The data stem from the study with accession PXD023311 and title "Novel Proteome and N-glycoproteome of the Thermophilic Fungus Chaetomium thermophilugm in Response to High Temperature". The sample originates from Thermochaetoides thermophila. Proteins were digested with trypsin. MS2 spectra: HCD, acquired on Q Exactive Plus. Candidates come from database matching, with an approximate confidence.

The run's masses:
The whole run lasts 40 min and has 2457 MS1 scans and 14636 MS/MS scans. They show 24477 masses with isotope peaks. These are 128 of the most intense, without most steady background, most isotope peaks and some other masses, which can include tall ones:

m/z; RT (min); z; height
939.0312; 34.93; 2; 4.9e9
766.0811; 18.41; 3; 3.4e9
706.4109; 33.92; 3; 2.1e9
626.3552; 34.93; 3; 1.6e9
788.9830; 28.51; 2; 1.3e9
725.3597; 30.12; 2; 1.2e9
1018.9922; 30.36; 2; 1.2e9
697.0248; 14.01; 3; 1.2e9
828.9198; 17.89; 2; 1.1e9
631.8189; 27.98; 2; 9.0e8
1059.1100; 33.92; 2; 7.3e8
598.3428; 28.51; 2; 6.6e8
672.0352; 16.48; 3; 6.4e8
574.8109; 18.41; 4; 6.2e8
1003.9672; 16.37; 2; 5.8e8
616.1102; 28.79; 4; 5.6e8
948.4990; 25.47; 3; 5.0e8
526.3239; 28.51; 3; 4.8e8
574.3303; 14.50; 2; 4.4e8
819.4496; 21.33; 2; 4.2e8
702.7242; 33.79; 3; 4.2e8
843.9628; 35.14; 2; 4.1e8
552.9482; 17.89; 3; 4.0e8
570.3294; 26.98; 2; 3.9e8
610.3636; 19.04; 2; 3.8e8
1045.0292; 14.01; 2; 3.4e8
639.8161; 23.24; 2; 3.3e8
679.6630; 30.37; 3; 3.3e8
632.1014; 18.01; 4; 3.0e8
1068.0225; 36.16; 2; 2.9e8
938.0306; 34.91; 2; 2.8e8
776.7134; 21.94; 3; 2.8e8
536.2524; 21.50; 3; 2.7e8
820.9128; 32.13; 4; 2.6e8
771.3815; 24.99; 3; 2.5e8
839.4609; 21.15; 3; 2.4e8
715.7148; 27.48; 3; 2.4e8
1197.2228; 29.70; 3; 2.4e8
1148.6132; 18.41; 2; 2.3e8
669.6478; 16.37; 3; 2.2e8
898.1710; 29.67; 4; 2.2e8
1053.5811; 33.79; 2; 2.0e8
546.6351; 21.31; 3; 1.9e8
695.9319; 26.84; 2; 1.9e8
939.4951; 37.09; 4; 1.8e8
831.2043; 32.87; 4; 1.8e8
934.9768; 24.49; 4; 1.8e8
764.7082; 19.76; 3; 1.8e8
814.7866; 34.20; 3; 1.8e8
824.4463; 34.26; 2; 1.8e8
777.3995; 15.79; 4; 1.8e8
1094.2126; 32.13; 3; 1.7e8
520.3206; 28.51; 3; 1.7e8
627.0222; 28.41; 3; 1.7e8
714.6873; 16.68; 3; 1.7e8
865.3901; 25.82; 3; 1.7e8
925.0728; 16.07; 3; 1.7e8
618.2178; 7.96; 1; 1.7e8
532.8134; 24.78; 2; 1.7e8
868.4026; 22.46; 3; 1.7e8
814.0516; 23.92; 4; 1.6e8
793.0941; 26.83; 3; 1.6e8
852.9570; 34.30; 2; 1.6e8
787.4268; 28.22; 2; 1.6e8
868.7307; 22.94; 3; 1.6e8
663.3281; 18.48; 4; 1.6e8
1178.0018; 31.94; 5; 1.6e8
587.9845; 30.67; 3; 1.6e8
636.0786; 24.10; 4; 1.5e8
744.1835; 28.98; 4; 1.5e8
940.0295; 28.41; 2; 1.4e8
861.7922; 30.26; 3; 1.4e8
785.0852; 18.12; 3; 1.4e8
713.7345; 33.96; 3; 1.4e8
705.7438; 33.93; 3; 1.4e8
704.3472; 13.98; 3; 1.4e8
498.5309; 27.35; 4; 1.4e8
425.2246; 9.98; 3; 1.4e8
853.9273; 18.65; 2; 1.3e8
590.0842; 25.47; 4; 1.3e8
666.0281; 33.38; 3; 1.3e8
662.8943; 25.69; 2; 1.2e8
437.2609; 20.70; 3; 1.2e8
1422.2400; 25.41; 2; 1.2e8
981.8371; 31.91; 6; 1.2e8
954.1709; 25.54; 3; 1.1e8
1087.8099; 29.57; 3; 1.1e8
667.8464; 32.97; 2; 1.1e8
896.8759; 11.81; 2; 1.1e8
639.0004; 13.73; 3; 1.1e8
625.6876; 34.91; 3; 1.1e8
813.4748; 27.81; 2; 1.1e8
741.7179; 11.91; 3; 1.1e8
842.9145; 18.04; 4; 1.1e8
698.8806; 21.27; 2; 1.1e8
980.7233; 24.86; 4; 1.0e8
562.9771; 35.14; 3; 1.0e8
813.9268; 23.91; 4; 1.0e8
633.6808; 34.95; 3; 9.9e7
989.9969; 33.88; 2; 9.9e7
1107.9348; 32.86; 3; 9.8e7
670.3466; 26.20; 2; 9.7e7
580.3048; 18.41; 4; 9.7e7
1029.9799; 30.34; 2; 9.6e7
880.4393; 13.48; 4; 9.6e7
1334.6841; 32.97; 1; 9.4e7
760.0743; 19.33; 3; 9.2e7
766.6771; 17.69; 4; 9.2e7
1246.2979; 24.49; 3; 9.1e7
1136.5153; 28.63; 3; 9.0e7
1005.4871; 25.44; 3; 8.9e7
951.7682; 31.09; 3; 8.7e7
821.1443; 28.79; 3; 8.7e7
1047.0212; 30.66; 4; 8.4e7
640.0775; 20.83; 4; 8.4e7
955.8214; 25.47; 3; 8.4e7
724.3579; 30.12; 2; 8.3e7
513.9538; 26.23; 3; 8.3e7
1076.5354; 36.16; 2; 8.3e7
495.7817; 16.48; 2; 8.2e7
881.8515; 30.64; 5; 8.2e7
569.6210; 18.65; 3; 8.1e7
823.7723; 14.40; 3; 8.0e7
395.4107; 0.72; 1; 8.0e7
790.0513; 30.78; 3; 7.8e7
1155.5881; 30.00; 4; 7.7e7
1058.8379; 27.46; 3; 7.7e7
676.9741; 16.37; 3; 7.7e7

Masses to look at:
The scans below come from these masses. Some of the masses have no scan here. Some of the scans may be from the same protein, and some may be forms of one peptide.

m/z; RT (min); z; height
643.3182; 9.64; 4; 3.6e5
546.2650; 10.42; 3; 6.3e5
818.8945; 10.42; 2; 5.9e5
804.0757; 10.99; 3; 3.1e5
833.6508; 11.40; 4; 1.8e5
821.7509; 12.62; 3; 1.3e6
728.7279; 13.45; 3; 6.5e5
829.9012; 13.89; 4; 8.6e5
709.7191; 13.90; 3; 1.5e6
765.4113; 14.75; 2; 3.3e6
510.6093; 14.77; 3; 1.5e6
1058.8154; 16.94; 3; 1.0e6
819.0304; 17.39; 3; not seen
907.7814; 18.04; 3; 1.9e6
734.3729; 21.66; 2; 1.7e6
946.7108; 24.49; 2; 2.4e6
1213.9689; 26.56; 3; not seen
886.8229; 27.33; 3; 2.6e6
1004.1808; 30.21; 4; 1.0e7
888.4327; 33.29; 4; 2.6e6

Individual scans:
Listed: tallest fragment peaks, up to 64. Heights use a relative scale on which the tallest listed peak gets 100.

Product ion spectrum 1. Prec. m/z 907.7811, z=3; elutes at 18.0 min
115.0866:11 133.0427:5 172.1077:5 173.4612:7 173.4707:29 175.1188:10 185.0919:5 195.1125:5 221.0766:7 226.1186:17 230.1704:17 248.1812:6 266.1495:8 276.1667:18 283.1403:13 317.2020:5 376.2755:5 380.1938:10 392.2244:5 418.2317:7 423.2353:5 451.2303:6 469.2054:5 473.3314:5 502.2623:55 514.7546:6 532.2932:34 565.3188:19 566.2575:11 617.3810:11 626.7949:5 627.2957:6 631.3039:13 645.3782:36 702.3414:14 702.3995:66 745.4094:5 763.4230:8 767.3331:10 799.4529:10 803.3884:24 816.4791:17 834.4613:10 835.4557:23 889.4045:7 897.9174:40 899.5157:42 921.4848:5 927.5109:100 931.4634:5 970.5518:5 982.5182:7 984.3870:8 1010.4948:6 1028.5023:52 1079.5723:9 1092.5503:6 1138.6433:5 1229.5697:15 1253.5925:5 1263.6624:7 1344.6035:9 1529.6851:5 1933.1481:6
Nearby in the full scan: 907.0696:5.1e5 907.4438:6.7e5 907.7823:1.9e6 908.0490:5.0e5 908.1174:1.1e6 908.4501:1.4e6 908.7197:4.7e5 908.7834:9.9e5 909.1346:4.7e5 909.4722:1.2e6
Peak labels:
175.12,y1
276.17,y2
502.26,y4
631.30,y5
702.34,y6
803.39,y7
1028.50,y9
514.75,y9²⁺
1229.57,y11
1344.60,y12
1529.69,y14
897.92,y17²⁺
317.20,b1
532.29,b3
645.38,b4
702.40,b5
799.45,b6
927.51,b7
1010.49,y9-H2O
889.40,y17-NH3²⁺
617.38,a4
899.52,a7
195.11,internal PP
226.12,internal PQ
266.15,internal PPA
283.14,internal GPQ
380.19,internal GPQP
451.23,internal PPANA
469.21,internal PANAD
566.26,internal PPANAD
230.17,cleaved tag
Proposed sequence: [+229.1629]-SSQLGPQPPANADSNPQTAEPETR - 99%
From: Uncharacterized protein (CTHT_0005910, G0RY96, Chaetomium thermophilum)

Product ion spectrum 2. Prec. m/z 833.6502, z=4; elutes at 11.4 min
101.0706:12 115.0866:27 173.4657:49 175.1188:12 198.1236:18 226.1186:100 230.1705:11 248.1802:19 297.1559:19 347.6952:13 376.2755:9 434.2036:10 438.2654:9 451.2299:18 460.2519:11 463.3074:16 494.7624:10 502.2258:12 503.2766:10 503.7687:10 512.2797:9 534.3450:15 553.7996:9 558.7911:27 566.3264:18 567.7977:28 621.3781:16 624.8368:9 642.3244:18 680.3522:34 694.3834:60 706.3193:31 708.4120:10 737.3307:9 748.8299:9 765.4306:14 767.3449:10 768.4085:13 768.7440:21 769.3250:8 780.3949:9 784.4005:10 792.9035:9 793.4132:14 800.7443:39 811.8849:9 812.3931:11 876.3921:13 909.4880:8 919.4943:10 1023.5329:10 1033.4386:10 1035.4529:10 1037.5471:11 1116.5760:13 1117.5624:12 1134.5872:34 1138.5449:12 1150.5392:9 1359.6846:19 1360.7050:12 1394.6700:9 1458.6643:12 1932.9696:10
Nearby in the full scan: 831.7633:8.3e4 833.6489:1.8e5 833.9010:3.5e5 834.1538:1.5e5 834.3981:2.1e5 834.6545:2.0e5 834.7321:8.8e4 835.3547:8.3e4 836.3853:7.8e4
Peak labels:
175.12,y1
706.32,y6
438.27,b2
566.33,b3
694.38,b4
347.70,b4²⁺
919.49,b6
460.25,b6²⁺
503.77,b7²⁺
1134.59,b8
567.80,b8²⁺
1359.68,b10
680.35,b10²⁺
792.90,b12²⁺
642.32,y6-CH4SO
876.39,y8-CH4SO
1458.66,y14-CH4SO
494.76,b7-H2O²⁺
1116.58,b8-H2O
1117.56,b8-NH3
558.79,b8-H2O²⁺
784.40,b12-NH3²⁺
297.16,internal QPA
451.23,internal QPQP
101.07,Q immonium
230.17,cleaved tag
Proposed sequence: [+229.1629]-AHQQPQSQPQPQPQPAQSAQSM[+15.9949]PTM[+15.9949]ADR - 90%
From: mRNA-capping enzyme subunit beta (CTHT_0018180, G0S2R4, Chaetomium thermophilum)

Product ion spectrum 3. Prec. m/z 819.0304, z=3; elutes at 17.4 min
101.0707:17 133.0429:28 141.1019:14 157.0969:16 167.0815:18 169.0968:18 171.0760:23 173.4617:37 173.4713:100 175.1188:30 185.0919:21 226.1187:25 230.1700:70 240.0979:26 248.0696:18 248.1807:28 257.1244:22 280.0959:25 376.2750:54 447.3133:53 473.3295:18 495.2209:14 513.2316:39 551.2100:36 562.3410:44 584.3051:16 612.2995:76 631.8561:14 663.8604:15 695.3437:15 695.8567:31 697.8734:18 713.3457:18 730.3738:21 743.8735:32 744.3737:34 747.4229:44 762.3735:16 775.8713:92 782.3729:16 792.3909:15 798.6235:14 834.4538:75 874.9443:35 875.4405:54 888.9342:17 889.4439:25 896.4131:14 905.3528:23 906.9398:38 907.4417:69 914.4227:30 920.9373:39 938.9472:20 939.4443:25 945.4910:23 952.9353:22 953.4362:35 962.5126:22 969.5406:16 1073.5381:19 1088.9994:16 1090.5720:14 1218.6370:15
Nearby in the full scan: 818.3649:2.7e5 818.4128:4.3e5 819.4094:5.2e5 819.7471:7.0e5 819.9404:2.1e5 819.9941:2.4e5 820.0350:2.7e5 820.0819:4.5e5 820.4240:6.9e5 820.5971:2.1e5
Peak labels:
280.10,y2
551.21,y5
905.35,y8
695.86,b10²⁺
775.87,b11²⁺
952.94,b14²⁺
101.07,Q immonium
133.04,C(cam) immonium
230.17,cleaved tag
953.44,b14²⁺+i
Proposed sequence: [+229.1629]-SM[+15.9949]TTM[+15.9949]QRPPVC[+57.0215]PPC[+57.0215]PSSC[+57.0215]T - 40%
From: O-acyltransferase (CTHT_0069450, G0SHB7, Chaetomium thermophilum), if the peptide is right

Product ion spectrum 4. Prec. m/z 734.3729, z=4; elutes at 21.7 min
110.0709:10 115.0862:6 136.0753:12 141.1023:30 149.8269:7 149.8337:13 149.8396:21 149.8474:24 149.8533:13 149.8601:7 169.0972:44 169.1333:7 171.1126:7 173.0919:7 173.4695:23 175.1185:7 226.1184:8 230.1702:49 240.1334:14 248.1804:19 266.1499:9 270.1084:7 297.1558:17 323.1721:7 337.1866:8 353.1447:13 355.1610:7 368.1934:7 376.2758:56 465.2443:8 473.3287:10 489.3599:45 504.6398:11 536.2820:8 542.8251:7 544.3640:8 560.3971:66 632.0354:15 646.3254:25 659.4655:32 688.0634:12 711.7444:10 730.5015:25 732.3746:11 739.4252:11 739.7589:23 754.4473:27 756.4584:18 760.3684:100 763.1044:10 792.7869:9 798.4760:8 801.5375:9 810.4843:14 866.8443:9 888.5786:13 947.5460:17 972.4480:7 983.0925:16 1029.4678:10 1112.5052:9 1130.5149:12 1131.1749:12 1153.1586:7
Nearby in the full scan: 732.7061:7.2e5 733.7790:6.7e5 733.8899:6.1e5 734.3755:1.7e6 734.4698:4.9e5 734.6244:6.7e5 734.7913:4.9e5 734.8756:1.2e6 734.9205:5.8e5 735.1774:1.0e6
Peak labels:
376.28,y1
489.36,y2
560.40,y3
659.47,y4
730.50,y5
801.54,y6
888.58,y7
646.33,b4
760.37,b5
972.45,b7
1029.47,b8
1130.51,b9
1112.51,b9-H2O
732.37,a5
270.11,internal PN[+0.9840]G
230.17,cleaved tag
Proposed sequence: [+229.1629]-AESENPN[+0.9840]GTVNSSASN[+0.9840]GQASAAVAIK[+229.1629] - 65% / [+229.1629]-AESENPN[+0.9840]GTVN[+0.9840]SSASNGQASAAVAIK[+229.1629] - 10% / [+229.1629]-AESENPN[+0.9840]GTVNSSASNGQASAAVAIK[+229.1629] as its M+1 isotope - 5%
From: O-acyltransferase (CTHT_0069450, G0SHB7, Chaetomium thermophilum)

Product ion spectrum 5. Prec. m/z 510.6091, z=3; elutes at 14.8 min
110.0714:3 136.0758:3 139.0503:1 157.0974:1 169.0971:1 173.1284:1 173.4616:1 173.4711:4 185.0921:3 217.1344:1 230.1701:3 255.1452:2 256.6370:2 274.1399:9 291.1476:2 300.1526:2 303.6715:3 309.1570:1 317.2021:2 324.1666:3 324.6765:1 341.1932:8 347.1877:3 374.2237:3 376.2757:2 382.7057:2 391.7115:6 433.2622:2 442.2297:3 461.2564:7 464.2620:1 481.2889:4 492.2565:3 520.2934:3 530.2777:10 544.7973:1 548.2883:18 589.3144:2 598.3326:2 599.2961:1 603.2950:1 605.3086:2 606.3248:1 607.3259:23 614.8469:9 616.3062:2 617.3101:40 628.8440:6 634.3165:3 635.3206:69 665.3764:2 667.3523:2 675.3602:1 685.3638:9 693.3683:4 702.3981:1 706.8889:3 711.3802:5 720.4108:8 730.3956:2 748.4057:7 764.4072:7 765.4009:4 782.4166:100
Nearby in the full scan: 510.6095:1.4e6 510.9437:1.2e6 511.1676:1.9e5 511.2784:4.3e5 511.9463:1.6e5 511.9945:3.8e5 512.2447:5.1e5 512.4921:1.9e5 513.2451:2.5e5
Peak labels:
274.14,y3
442.23,y5
598.33,y6
685.36,y7
782.42,y8
391.71,y8²⁺
317.20,b1
374.22,b2
461.26,b3
548.29,b4
635.32,b5
748.41,b6
544.80,b9²⁺
628.84,b11²⁺
667.35,y7-H2O
764.41,y8-H2O
382.71,y8-H2O²⁺
530.28,b4-H2O
617.31,b5-H2O
730.40,b6-H2O
433.26,a3
520.29,a4
607.33,a5
720.41,a6
157.10,internal PS-CO
169.10,internal PA
185.09,internal PS
341.19,internal PSR
230.17,cleaved tag
Proposed sequence: [+229.1629]-SGSSSIPSRPAPSA - 99%
From: UDP-galactopyranose mutase-like protein (CTHT_0002740, G0RZF1, Chaetomium thermophilum)

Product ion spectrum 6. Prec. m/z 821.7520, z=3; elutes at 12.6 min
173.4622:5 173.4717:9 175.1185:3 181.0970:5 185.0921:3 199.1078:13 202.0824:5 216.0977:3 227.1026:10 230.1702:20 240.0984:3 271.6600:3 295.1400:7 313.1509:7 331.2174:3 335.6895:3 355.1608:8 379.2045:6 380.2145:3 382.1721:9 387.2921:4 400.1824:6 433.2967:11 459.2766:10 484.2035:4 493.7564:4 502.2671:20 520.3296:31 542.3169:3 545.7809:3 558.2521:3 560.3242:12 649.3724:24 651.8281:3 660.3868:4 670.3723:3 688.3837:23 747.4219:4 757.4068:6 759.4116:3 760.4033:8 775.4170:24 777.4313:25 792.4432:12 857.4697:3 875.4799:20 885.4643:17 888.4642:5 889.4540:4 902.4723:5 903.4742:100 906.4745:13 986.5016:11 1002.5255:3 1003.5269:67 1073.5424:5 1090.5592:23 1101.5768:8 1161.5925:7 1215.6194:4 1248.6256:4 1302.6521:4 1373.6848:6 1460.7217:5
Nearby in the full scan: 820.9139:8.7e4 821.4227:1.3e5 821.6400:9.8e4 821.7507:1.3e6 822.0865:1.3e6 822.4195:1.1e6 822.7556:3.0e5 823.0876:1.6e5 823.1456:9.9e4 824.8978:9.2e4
Peak labels: no ion series assigned
Proposed sequence: unassigned

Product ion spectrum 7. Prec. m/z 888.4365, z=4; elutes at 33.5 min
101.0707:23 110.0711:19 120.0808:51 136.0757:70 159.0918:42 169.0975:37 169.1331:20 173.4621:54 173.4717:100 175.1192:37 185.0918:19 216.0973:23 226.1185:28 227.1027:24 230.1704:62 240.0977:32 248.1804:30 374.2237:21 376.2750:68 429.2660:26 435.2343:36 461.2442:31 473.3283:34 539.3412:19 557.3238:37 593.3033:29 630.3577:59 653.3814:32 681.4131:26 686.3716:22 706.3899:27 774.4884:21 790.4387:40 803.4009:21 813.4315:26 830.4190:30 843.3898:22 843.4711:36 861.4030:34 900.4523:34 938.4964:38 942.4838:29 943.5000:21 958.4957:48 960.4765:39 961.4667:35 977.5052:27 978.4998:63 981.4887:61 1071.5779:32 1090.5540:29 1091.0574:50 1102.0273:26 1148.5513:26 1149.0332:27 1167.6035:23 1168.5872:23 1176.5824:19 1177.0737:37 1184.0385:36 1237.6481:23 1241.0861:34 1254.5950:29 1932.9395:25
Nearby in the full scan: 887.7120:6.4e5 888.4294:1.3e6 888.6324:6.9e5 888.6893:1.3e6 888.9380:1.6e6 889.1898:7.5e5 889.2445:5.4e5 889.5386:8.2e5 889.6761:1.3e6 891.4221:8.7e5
Peak labels:
175.12,y1
630.36,y6
843.47,y8
958.50,y9
1071.58,y10
1090.55,y21²⁺
1176.58,y23²⁺
429.27,b2
557.32,b3
686.37,b4
942.48,b6
1184.04,b20²⁺
101.07,Q immonium
230.17,cleaved tag
1091.06,y21²⁺+i
1177.07,y23²⁺+i
Proposed sequence: [+229.1629]-AQQQ[+0.9840]QQQEGDGGPGNREEQALLDNVAEALAR - 50% / [+229.1629]-AQQQQQ[+0.9840]QEGDGGPGNREEQALLDNVAEALAR - 30%
The fragments leave the site open.
From: Acyltransferase-like protein (CTHT_0068410, G0SH23, Chaetomium thermophilum), if the peptide is right

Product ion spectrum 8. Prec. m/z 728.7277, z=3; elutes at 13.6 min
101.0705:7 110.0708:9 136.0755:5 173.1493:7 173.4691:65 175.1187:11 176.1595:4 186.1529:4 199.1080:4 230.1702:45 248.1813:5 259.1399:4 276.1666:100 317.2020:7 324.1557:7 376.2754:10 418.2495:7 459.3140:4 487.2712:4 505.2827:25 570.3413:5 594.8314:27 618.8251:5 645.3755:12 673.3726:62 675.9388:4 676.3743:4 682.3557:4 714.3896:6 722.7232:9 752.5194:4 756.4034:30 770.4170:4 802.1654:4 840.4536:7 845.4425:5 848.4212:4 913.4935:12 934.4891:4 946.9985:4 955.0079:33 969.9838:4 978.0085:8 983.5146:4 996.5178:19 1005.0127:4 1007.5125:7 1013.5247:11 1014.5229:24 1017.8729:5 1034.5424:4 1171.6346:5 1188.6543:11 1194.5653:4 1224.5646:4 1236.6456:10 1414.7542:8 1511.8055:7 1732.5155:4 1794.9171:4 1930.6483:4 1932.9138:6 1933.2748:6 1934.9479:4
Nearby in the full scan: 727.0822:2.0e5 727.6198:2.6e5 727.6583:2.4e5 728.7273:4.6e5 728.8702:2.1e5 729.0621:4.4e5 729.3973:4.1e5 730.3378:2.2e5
Peak labels:
175.12,y1
276.17,y2
1188.65,y8
594.83,y8²⁺
1414.75,y10
1511.81,y11
756.40,y11²⁺
840.45,y13²⁺
934.49,y15²⁺
317.20,b1
418.25,b2
505.28,b3
673.37,b5
770.42,b6
996.52,b8
955.01,b14²⁺
259.14,y2-NH3
1171.63,y8-NH3
487.27,b3-H2O
645.38,a5
722.72,parent-H2O³⁺
324.16,internal PPE
459.31,internal K[+229.1629]T
913.49,internal PGK[+229.1629]TQD[+57.0215]
101.07,Q immonium
230.17,cleaved tag
Proposed sequence: [+229.1629]-STSPAPPEPGK[+229.1629]TQD[+57.0215]TR - 70%
From: 2-isopropylmalate synthase (CTHT_0012270, G0S142, Chaetomium thermophilum), if the peptide is right

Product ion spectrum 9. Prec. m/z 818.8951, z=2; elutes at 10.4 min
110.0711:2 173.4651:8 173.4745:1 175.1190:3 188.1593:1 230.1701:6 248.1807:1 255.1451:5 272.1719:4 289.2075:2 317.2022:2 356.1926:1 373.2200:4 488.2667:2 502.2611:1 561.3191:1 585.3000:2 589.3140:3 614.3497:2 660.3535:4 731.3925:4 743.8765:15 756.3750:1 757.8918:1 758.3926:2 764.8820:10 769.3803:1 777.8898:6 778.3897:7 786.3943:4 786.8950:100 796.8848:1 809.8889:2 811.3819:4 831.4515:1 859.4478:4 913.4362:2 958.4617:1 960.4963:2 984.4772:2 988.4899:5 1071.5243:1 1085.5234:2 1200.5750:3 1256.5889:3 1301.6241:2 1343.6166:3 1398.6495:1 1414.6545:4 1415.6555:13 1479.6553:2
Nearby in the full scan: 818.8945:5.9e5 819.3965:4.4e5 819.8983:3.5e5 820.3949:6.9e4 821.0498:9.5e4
Peak labels:
175.12,y1
272.17,y2
373.22,y3
502.26,y4
317.20,b1
488.27,b3
589.31,b4
660.35,b5
731.39,b6
859.45,b7
988.49,b8
255.15,y2-NH3
356.19,y3-NH3
585.30,y5-CH4SO
913.44,y8-CH4SO
984.48,y9-CH4SO
1085.52,y10-CH4SO
1256.59,y12-CH4SO
1071.52,b9-CH4SO
1200.58,b10-CH4SO
1301.62,b11-CH4SO
289.21,a1
561.32,a4
831.45,a7
960.50,a8
786.90,parent-CH4SO²⁺
809.89,parent-H2O²⁺
230.17,cleaved tag
Proposed sequence: [+229.1629]-SGNTAAQEM[+15.9949]ETPR - 99%
From: Putative heat shock protein (CTHT_0021290, G0S8C8, Chaetomium thermophilum)

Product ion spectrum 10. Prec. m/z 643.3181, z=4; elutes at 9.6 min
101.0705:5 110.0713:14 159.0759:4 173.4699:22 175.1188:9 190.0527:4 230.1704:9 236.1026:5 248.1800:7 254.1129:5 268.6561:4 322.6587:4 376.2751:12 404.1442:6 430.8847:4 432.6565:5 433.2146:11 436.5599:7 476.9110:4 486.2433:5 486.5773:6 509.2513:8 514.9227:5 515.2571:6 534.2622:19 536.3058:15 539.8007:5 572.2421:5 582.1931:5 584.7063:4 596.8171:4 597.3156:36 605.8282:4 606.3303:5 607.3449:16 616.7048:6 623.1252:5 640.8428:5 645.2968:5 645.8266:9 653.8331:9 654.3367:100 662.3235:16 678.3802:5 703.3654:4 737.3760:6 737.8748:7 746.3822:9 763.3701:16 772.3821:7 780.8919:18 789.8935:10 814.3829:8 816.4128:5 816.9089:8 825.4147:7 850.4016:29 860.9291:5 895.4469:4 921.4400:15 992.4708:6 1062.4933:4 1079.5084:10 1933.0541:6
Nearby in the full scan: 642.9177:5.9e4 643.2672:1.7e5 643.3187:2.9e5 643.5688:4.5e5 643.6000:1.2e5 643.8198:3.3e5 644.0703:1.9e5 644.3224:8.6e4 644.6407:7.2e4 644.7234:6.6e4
Peak labels:
175.12,y1
433.21,y4
534.26,y5
662.32,y6
763.37,y7
850.40,y8
921.44,y9
992.47,y10
1079.51,y11
539.80,b8²⁺
597.32,b9²⁺
654.34,b10²⁺
436.56,b10³⁺
746.38,b12²⁺
789.89,b13²⁺
825.41,b14²⁺
860.93,b15²⁺
645.30,y6-NH3
322.66,y6-H2O²⁺
645.83,b10-NH3²⁺
737.38,b12-H2O²⁺
780.89,b13-H2O²⁺
816.41,b14-H2O²⁺
816.91,b14-NH3²⁺
895.45,b16-H2O²⁺
159.08,internal AS
101.07,Q immonium
110.07,H immonium
230.17,cleaved tag
737.87,b12-H2O²⁺+i
Proposed sequence: [+229.1629]-SHNRPASVDNPSSAASTQTGNSR - 99%
From: PhoD-like phosphatase domain-containing protein (CTHT_0060160, G0SEY7, Chaetomium thermophilum)

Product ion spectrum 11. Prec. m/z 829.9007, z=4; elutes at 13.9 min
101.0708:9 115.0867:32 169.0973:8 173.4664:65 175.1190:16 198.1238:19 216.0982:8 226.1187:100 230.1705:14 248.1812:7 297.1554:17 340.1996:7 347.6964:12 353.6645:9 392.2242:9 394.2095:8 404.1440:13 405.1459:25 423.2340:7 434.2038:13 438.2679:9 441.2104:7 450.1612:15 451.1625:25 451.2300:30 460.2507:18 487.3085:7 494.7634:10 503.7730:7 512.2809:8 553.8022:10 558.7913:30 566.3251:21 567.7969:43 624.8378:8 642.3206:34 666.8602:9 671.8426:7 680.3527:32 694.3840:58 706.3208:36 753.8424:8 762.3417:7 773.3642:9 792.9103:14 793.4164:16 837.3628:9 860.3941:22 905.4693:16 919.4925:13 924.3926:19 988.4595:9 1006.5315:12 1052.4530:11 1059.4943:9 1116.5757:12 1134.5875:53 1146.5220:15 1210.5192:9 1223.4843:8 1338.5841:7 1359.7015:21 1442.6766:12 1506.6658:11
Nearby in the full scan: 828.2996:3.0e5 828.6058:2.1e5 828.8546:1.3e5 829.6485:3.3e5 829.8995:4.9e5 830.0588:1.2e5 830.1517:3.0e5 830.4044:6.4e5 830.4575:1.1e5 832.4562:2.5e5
Peak labels:
175.12,y1
706.32,y6
353.66,y6²⁺
837.36,y7
924.39,y8
1052.45,y9
1210.52,y11
1338.58,y12
1506.67,y14
753.84,y14²⁺
438.27,b2
566.33,b3
694.38,b4
347.70,b4²⁺
919.49,b6
460.25,b6²⁺
1006.53,b7
503.77,b7²⁺
1134.59,b8
567.80,b8²⁺
1359.70,b10
680.35,b10²⁺
792.91,b12²⁺
905.47,b14²⁺
642.32,y6-CH4SO
773.36,y7-CH4SO
860.39,y8-CH4SO
988.46,y9-CH4SO
1059.49,y10-CH4SO
1442.68,y14-CH4SO
1146.52,y21-H2O²⁺
494.76,b7-H2O²⁺
1116.58,b8-H2O
558.79,b8-H2O²⁺
671.84,b10-NH3²⁺
169.10,internal PA
198.12,internal QP-CO
216.10,internal QS
226.12,internal QP
297.16,internal QPA
394.21,internal PQPA
441.21,internal QPQS
451.23,internal QPQP
101.07,Q immonium
230.17,cleaved tag
793.42,b12²⁺+i
Proposed sequence: [+229.1629]-AHQQPQSQPQPQPQPAQSAQSMPTM[+15.9949]ADR as its M+1 isotope - 98%
From: mRNA-capping enzyme subunit beta (CTHT_0018180, G0S2R4, Chaetomium thermophilum)

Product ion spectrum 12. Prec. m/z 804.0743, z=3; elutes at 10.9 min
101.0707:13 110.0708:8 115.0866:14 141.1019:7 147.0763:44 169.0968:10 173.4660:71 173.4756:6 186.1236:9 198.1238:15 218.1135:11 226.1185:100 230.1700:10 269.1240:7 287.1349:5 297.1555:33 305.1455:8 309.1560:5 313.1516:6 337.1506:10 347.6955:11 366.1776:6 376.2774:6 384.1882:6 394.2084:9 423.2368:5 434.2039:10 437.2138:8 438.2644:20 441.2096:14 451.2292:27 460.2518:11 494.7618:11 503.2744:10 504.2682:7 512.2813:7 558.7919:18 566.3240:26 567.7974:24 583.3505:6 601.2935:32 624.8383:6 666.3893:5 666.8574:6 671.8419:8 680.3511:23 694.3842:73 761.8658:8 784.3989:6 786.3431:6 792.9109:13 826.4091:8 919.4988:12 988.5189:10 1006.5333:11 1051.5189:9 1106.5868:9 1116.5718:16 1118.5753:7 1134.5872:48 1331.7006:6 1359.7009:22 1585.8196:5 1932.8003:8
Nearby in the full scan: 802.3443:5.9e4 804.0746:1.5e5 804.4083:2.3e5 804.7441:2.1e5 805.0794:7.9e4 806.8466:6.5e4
Relative to scan 2, this peptide measures about 921.37 Da lighter. The peaks in common include scan 2's b4²⁺, b6, b6²⁺, b8, b8²⁺, b10, b10²⁺ and b12²⁺.
Peak labels:
147.08,y1
218.11,y2
305.15,y3
601.29,y6
826.41,y8
1051.52,y10
438.26,b2
566.32,b3
694.38,b4
347.70,b4²⁺
919.50,b6
460.25,b6²⁺
1006.53,b7
1134.59,b8
567.80,b8²⁺
1359.70,b10
680.35,b10²⁺
792.91,b12²⁺
287.13,y3-H2O
988.52,b7-H2O
494.76,b7-H2O²⁺
1116.57,b8-H2O
558.79,b8-H2O²⁺
671.84,b10-NH3²⁺
784.40,b12-NH3²⁺
666.39,a4
1106.59,a8
1331.70,a10
141.10,internal PA-CO
169.10,internal PA
198.12,internal QP-CO
226.12,internal QP
297.16,internal QPA
313.15,internal PQS
384.19,internal PAQS
394.21,internal PQPA
441.21,internal QPQS
451.23,internal QPQP
101.07,Q immonium
110.07,H immonium
230.17,cleaved tag
Proposed sequence: [+229.1629]-AHQQPQSQPQPQPQPAQSAQ - 99%
From: mRNA-capping enzyme subunit beta (CTHT_0018180, G0S2R4, Chaetomium thermophilum)

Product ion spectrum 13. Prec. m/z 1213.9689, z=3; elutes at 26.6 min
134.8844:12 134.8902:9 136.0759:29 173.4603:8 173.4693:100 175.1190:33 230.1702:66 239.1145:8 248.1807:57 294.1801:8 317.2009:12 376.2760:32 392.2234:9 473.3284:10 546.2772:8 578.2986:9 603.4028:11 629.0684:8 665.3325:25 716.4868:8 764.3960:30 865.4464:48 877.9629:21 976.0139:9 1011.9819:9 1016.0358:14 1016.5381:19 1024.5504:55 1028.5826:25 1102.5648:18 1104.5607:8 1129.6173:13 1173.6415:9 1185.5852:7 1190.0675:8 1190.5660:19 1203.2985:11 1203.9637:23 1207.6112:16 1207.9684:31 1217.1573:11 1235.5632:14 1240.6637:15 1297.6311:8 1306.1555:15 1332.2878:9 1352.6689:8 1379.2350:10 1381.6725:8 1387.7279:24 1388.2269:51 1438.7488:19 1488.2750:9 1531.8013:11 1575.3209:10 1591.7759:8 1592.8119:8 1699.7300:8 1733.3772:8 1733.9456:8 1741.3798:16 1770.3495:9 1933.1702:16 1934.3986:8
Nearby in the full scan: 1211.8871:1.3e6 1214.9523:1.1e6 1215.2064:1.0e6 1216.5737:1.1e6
Peak labels:
175.12,y1
1028.58,y9
1240.66,y11
877.96,y16²⁺
976.01,y18²⁺
1024.55,y19²⁺
1129.62,y21²⁺
1387.73,y27²⁺
317.20,b1
578.30,b4
665.33,b5
764.40,b6
865.45,b7
1207.61,b11
1381.67,b13
1306.16,b25²⁺
1016.04,y19-NH3²⁺
1297.63,b25-NH3²⁺
1207.97,parent-NH3³⁺
294.18,internal PPV
230.17,cleaved tag
1016.54,y19-NH3²⁺+i
1388.23,y27²⁺+i
Proposed sequence: [+229.1629]-SSSSSVTPSSASSPLPPVPSSSRPDLLNQSALNR as its M+1 isotope - 85%
From: Uncharacterized protein (CTHT_0070030, G0SHH4, Chaetomium thermophilum)

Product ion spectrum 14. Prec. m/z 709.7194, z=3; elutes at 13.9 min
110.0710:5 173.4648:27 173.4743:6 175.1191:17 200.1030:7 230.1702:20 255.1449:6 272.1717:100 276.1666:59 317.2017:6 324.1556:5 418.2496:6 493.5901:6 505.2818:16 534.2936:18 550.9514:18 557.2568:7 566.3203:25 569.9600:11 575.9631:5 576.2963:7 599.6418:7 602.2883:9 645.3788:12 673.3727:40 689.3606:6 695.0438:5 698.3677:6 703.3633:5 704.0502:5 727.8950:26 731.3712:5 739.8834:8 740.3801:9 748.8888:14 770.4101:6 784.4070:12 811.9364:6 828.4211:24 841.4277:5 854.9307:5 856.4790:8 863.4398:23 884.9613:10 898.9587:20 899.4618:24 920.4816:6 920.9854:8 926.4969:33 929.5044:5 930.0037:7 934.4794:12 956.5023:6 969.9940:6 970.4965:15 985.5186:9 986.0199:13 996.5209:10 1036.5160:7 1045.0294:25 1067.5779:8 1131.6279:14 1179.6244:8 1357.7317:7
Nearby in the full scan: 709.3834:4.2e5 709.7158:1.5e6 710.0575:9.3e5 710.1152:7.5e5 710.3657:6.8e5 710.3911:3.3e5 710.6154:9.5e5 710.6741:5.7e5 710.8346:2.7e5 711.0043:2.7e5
Peak labels:
175.12,y1
276.17,y2
1131.63,y8
566.32,y8²⁺
1357.73,y10
727.90,y11²⁺
811.94,y13²⁺
317.20,b1
418.25,b2
505.28,b3
673.37,b5
996.52,b8
926.50,b14²⁺
602.29,y5-H2O
645.38,a5
704.05,parent-NH3³⁺
324.16,internal PPE
230.17,cleaved tag
Proposed sequence: [+229.1629]-STSPAPPEPGK[+229.1629]TQDTR - 99%
From: 2-isopropylmalate synthase (CTHT_0012270, G0S142, Chaetomium thermophilum)

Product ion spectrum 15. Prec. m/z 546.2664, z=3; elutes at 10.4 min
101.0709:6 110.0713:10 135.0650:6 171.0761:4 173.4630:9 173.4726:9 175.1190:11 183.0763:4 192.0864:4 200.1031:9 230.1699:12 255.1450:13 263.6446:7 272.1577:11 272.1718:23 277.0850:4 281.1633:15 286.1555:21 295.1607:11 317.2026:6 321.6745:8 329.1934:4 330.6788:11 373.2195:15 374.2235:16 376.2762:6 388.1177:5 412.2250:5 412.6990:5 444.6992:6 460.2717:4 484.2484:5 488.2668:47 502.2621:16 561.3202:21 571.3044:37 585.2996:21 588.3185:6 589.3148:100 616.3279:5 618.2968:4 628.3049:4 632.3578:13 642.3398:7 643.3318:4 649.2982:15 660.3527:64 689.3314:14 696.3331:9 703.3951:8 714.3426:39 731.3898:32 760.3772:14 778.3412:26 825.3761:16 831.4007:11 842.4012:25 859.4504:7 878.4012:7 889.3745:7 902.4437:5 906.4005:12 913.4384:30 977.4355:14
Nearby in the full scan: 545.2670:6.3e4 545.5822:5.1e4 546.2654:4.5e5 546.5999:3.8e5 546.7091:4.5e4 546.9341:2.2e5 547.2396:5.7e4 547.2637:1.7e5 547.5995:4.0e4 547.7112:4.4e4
The same neutral mass as scan 9, at another charge and at about the same time. The peaks in common include scan 9's b4, b5, b6, b7, y1, y2, y3 and y4.
Peak labels:
175.12,y1
272.17,y2
373.22,y3
502.26,y4
649.30,y5
778.34,y6
906.40,y7
977.44,y8
317.20,b1
374.22,b2
488.27,b3
589.31,b4
660.35,b5
731.39,b6
859.45,b7
255.15,y2-NH3
484.25,y4-H2O
585.30,y5-CH4SO
714.34,y6-CH4SO
842.40,y7-CH4SO
889.37,y7-NH3
444.70,y7-H2O²⁺
913.44,y8-CH4SO
571.30,b4-H2O
642.34,b5-H2O
643.33,b5-NH3
460.27,a3
561.32,a4
632.36,a5
703.40,a6
200.10,internal AQ
277.09,internal EM[+15.9949]
101.07,Q immonium
230.17,cleaved tag
Proposed sequence: [+229.1629]-SGNTAAQEM[+15.9949]ETPR - 99%
From: Putative heat shock protein (CTHT_0021290, G0S8C8, Chaetomium thermophilum)

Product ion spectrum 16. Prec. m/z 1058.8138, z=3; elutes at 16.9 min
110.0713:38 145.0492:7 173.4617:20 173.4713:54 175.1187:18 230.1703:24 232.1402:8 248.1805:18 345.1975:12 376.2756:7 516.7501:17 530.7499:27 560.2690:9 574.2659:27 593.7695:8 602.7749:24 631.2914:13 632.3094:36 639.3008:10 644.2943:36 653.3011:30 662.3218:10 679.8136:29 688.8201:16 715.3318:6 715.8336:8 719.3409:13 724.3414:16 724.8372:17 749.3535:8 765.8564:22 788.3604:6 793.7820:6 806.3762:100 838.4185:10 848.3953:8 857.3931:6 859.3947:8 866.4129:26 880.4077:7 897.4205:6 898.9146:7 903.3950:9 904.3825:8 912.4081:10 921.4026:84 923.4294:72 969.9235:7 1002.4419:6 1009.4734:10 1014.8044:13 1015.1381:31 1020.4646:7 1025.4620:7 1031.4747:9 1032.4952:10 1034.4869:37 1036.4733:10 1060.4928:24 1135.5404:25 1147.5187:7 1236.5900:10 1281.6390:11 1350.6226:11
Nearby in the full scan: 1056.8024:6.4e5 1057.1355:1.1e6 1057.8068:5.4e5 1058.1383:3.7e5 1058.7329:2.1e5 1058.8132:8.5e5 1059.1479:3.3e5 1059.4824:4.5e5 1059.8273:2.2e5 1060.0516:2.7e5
Peak labels:
175.12,y1
232.14,y2
662.32,y7
749.35,y8
806.38,y9
921.40,y10
1034.49,y11
1135.54,y12
1236.59,y13
1350.62,y14
345.20,b1
632.31,b4
719.34,b5
866.41,b6
923.43,b7
1060.49,b8
530.75,b8²⁺
1147.52,b9
574.27,b9²⁺
602.77,b10²⁺
653.30,b11²⁺
688.82,b12²⁺
724.34,b13²⁺
912.41,b16²⁺
788.36,y9-H2O
903.40,y10-H2O
904.38,y10-NH3
848.40,b6-H2O
593.77,b10-H2O²⁺
644.29,b11-H2O²⁺
679.81,b12-H2O²⁺
715.33,b13-H2O²⁺
765.86,b14-H2O²⁺
838.42,a6
1032.50,a8
110.07,H immonium
230.17,cleaved tag
715.83,b13-H2O²⁺+i
724.84,b13²⁺+i
Proposed sequence: [+229.1629]-DTADSFGHSGTAATM[+15.9949]QNTTLN[+0.9840]GSSNSAAGR as its M+1 isotope - 85%
From: CTLH domain-containing protein (CTHT_0061820, G0SFF1, Chaetomium thermophilum)

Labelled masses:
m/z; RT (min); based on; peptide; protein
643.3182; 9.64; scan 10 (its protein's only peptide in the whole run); [+229.1629]-SHNRPASVDNPSSAASTQTGNSR; PhoD-like phosphatase domain-containing protein (G0SEY7) (rests on one peptide)
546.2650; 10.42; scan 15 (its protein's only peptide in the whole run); [+229.1629]-SGNTAAQEM[+15.9949]ETPR; Putative heat shock protein (G0S8C8) (rests on one peptide)
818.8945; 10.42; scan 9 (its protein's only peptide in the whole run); [+229.1629]-SGNTAAQEM[+15.9949]ETPR; Putative heat shock protein (G0S8C8) (rests on one peptide)
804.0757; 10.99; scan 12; [+229.1629]-AHQQPQSQPQPQPQPAQSAQ; mRNA-capping enzyme subunit beta (G0S2R4)
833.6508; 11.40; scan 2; [+229.1629]-AHQQPQSQPQPQPQPAQSAQSM[+15.9949]PTM[+15.9949]ADR; mRNA-capping enzyme subunit beta (G0S2R4)
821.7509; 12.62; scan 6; not assigned; -
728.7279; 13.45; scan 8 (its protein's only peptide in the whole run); [+229.1629]-STSPAPPEPGK[+229.1629]TQD[+57.0215]TR (uncertain); 2-isopropylmalate synthase (G0S142), if the peptide is right (rests on one peptide)
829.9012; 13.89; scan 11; [+229.1629]-AHQQPQSQPQPQPQPAQSAQSMPTM[+15.9949]ADR as its M+1 isotope; mRNA-capping enzyme subunit beta (G0S2R4)
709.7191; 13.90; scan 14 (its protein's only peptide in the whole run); [+229.1629]-STSPAPPEPGK[+229.1629]TQDTR; 2-isopropylmalate synthase (G0S142) (rests on one peptide)
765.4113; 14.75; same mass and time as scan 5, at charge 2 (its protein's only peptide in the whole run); [+229.1629]-SGSSSIPSRPAPSA; UDP-galactopyranose mutase-like protein (G0RZF1) (rests on one peptide)
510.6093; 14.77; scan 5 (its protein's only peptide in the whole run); [+229.1629]-SGSSSIPSRPAPSA; UDP-galactopyranose mutase-like protein (G0RZF1) (rests on one peptide)
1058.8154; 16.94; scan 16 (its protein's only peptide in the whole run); [+229.1629]-DTADSFGHSGTAATM[+15.9949]QNTTLN[+0.9840]GSSNSAAGR as its M+1 isotope; CTLH domain-containing protein (G0SFF1) (rests on one peptide)
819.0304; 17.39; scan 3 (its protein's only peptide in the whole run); [+229.1629]-SM[+15.9949]TTM[+15.9949]QRPPVC[+57.0215]PPC[+57.0215]PSSC[+57.0215]T (only a guess); O-acyltransferase (G0SHB7), if the peptide is right (rests on one peptide)
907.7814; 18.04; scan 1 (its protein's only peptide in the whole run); [+229.1629]-SSQLGPQPPANADSNPQTAEPETR; Uncharacterized protein (G0RY96) (rests on one peptide)
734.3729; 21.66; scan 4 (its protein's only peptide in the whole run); [+229.1629]-AESENPN[+0.9840]GTVNSSASN[+0.9840]GQASAAVAIK[+229.1629] (modification uncertain); O-acyltransferase (G0SHB7) (rests on one peptide)
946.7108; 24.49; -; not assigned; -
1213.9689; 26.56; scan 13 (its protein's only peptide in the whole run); [+229.1629]-SSSSSVTPSSASSPLPPVPSSSRPDLLNQSALNR as its M+1 isotope; Uncharacterized protein (G0SHH4) (rests on one peptide)
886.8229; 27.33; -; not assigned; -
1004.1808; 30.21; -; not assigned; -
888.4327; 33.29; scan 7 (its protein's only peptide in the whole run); [+229.1629]-AQQQ[+0.9840]QQQEGDGGPGNREEQALLDNVAEALAR (uncertain); Acyltransferase-like protein (G0SH23), if the peptide is right (rests on one peptide)

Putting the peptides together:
- Scans 2, 11 and 12: 2 peptides of mRNA-capping enzyme subunit beta (CTHT_0018180, G0S2R4, Chaetomium thermophilum). These scans cover residues 446-473 of its 908 residues.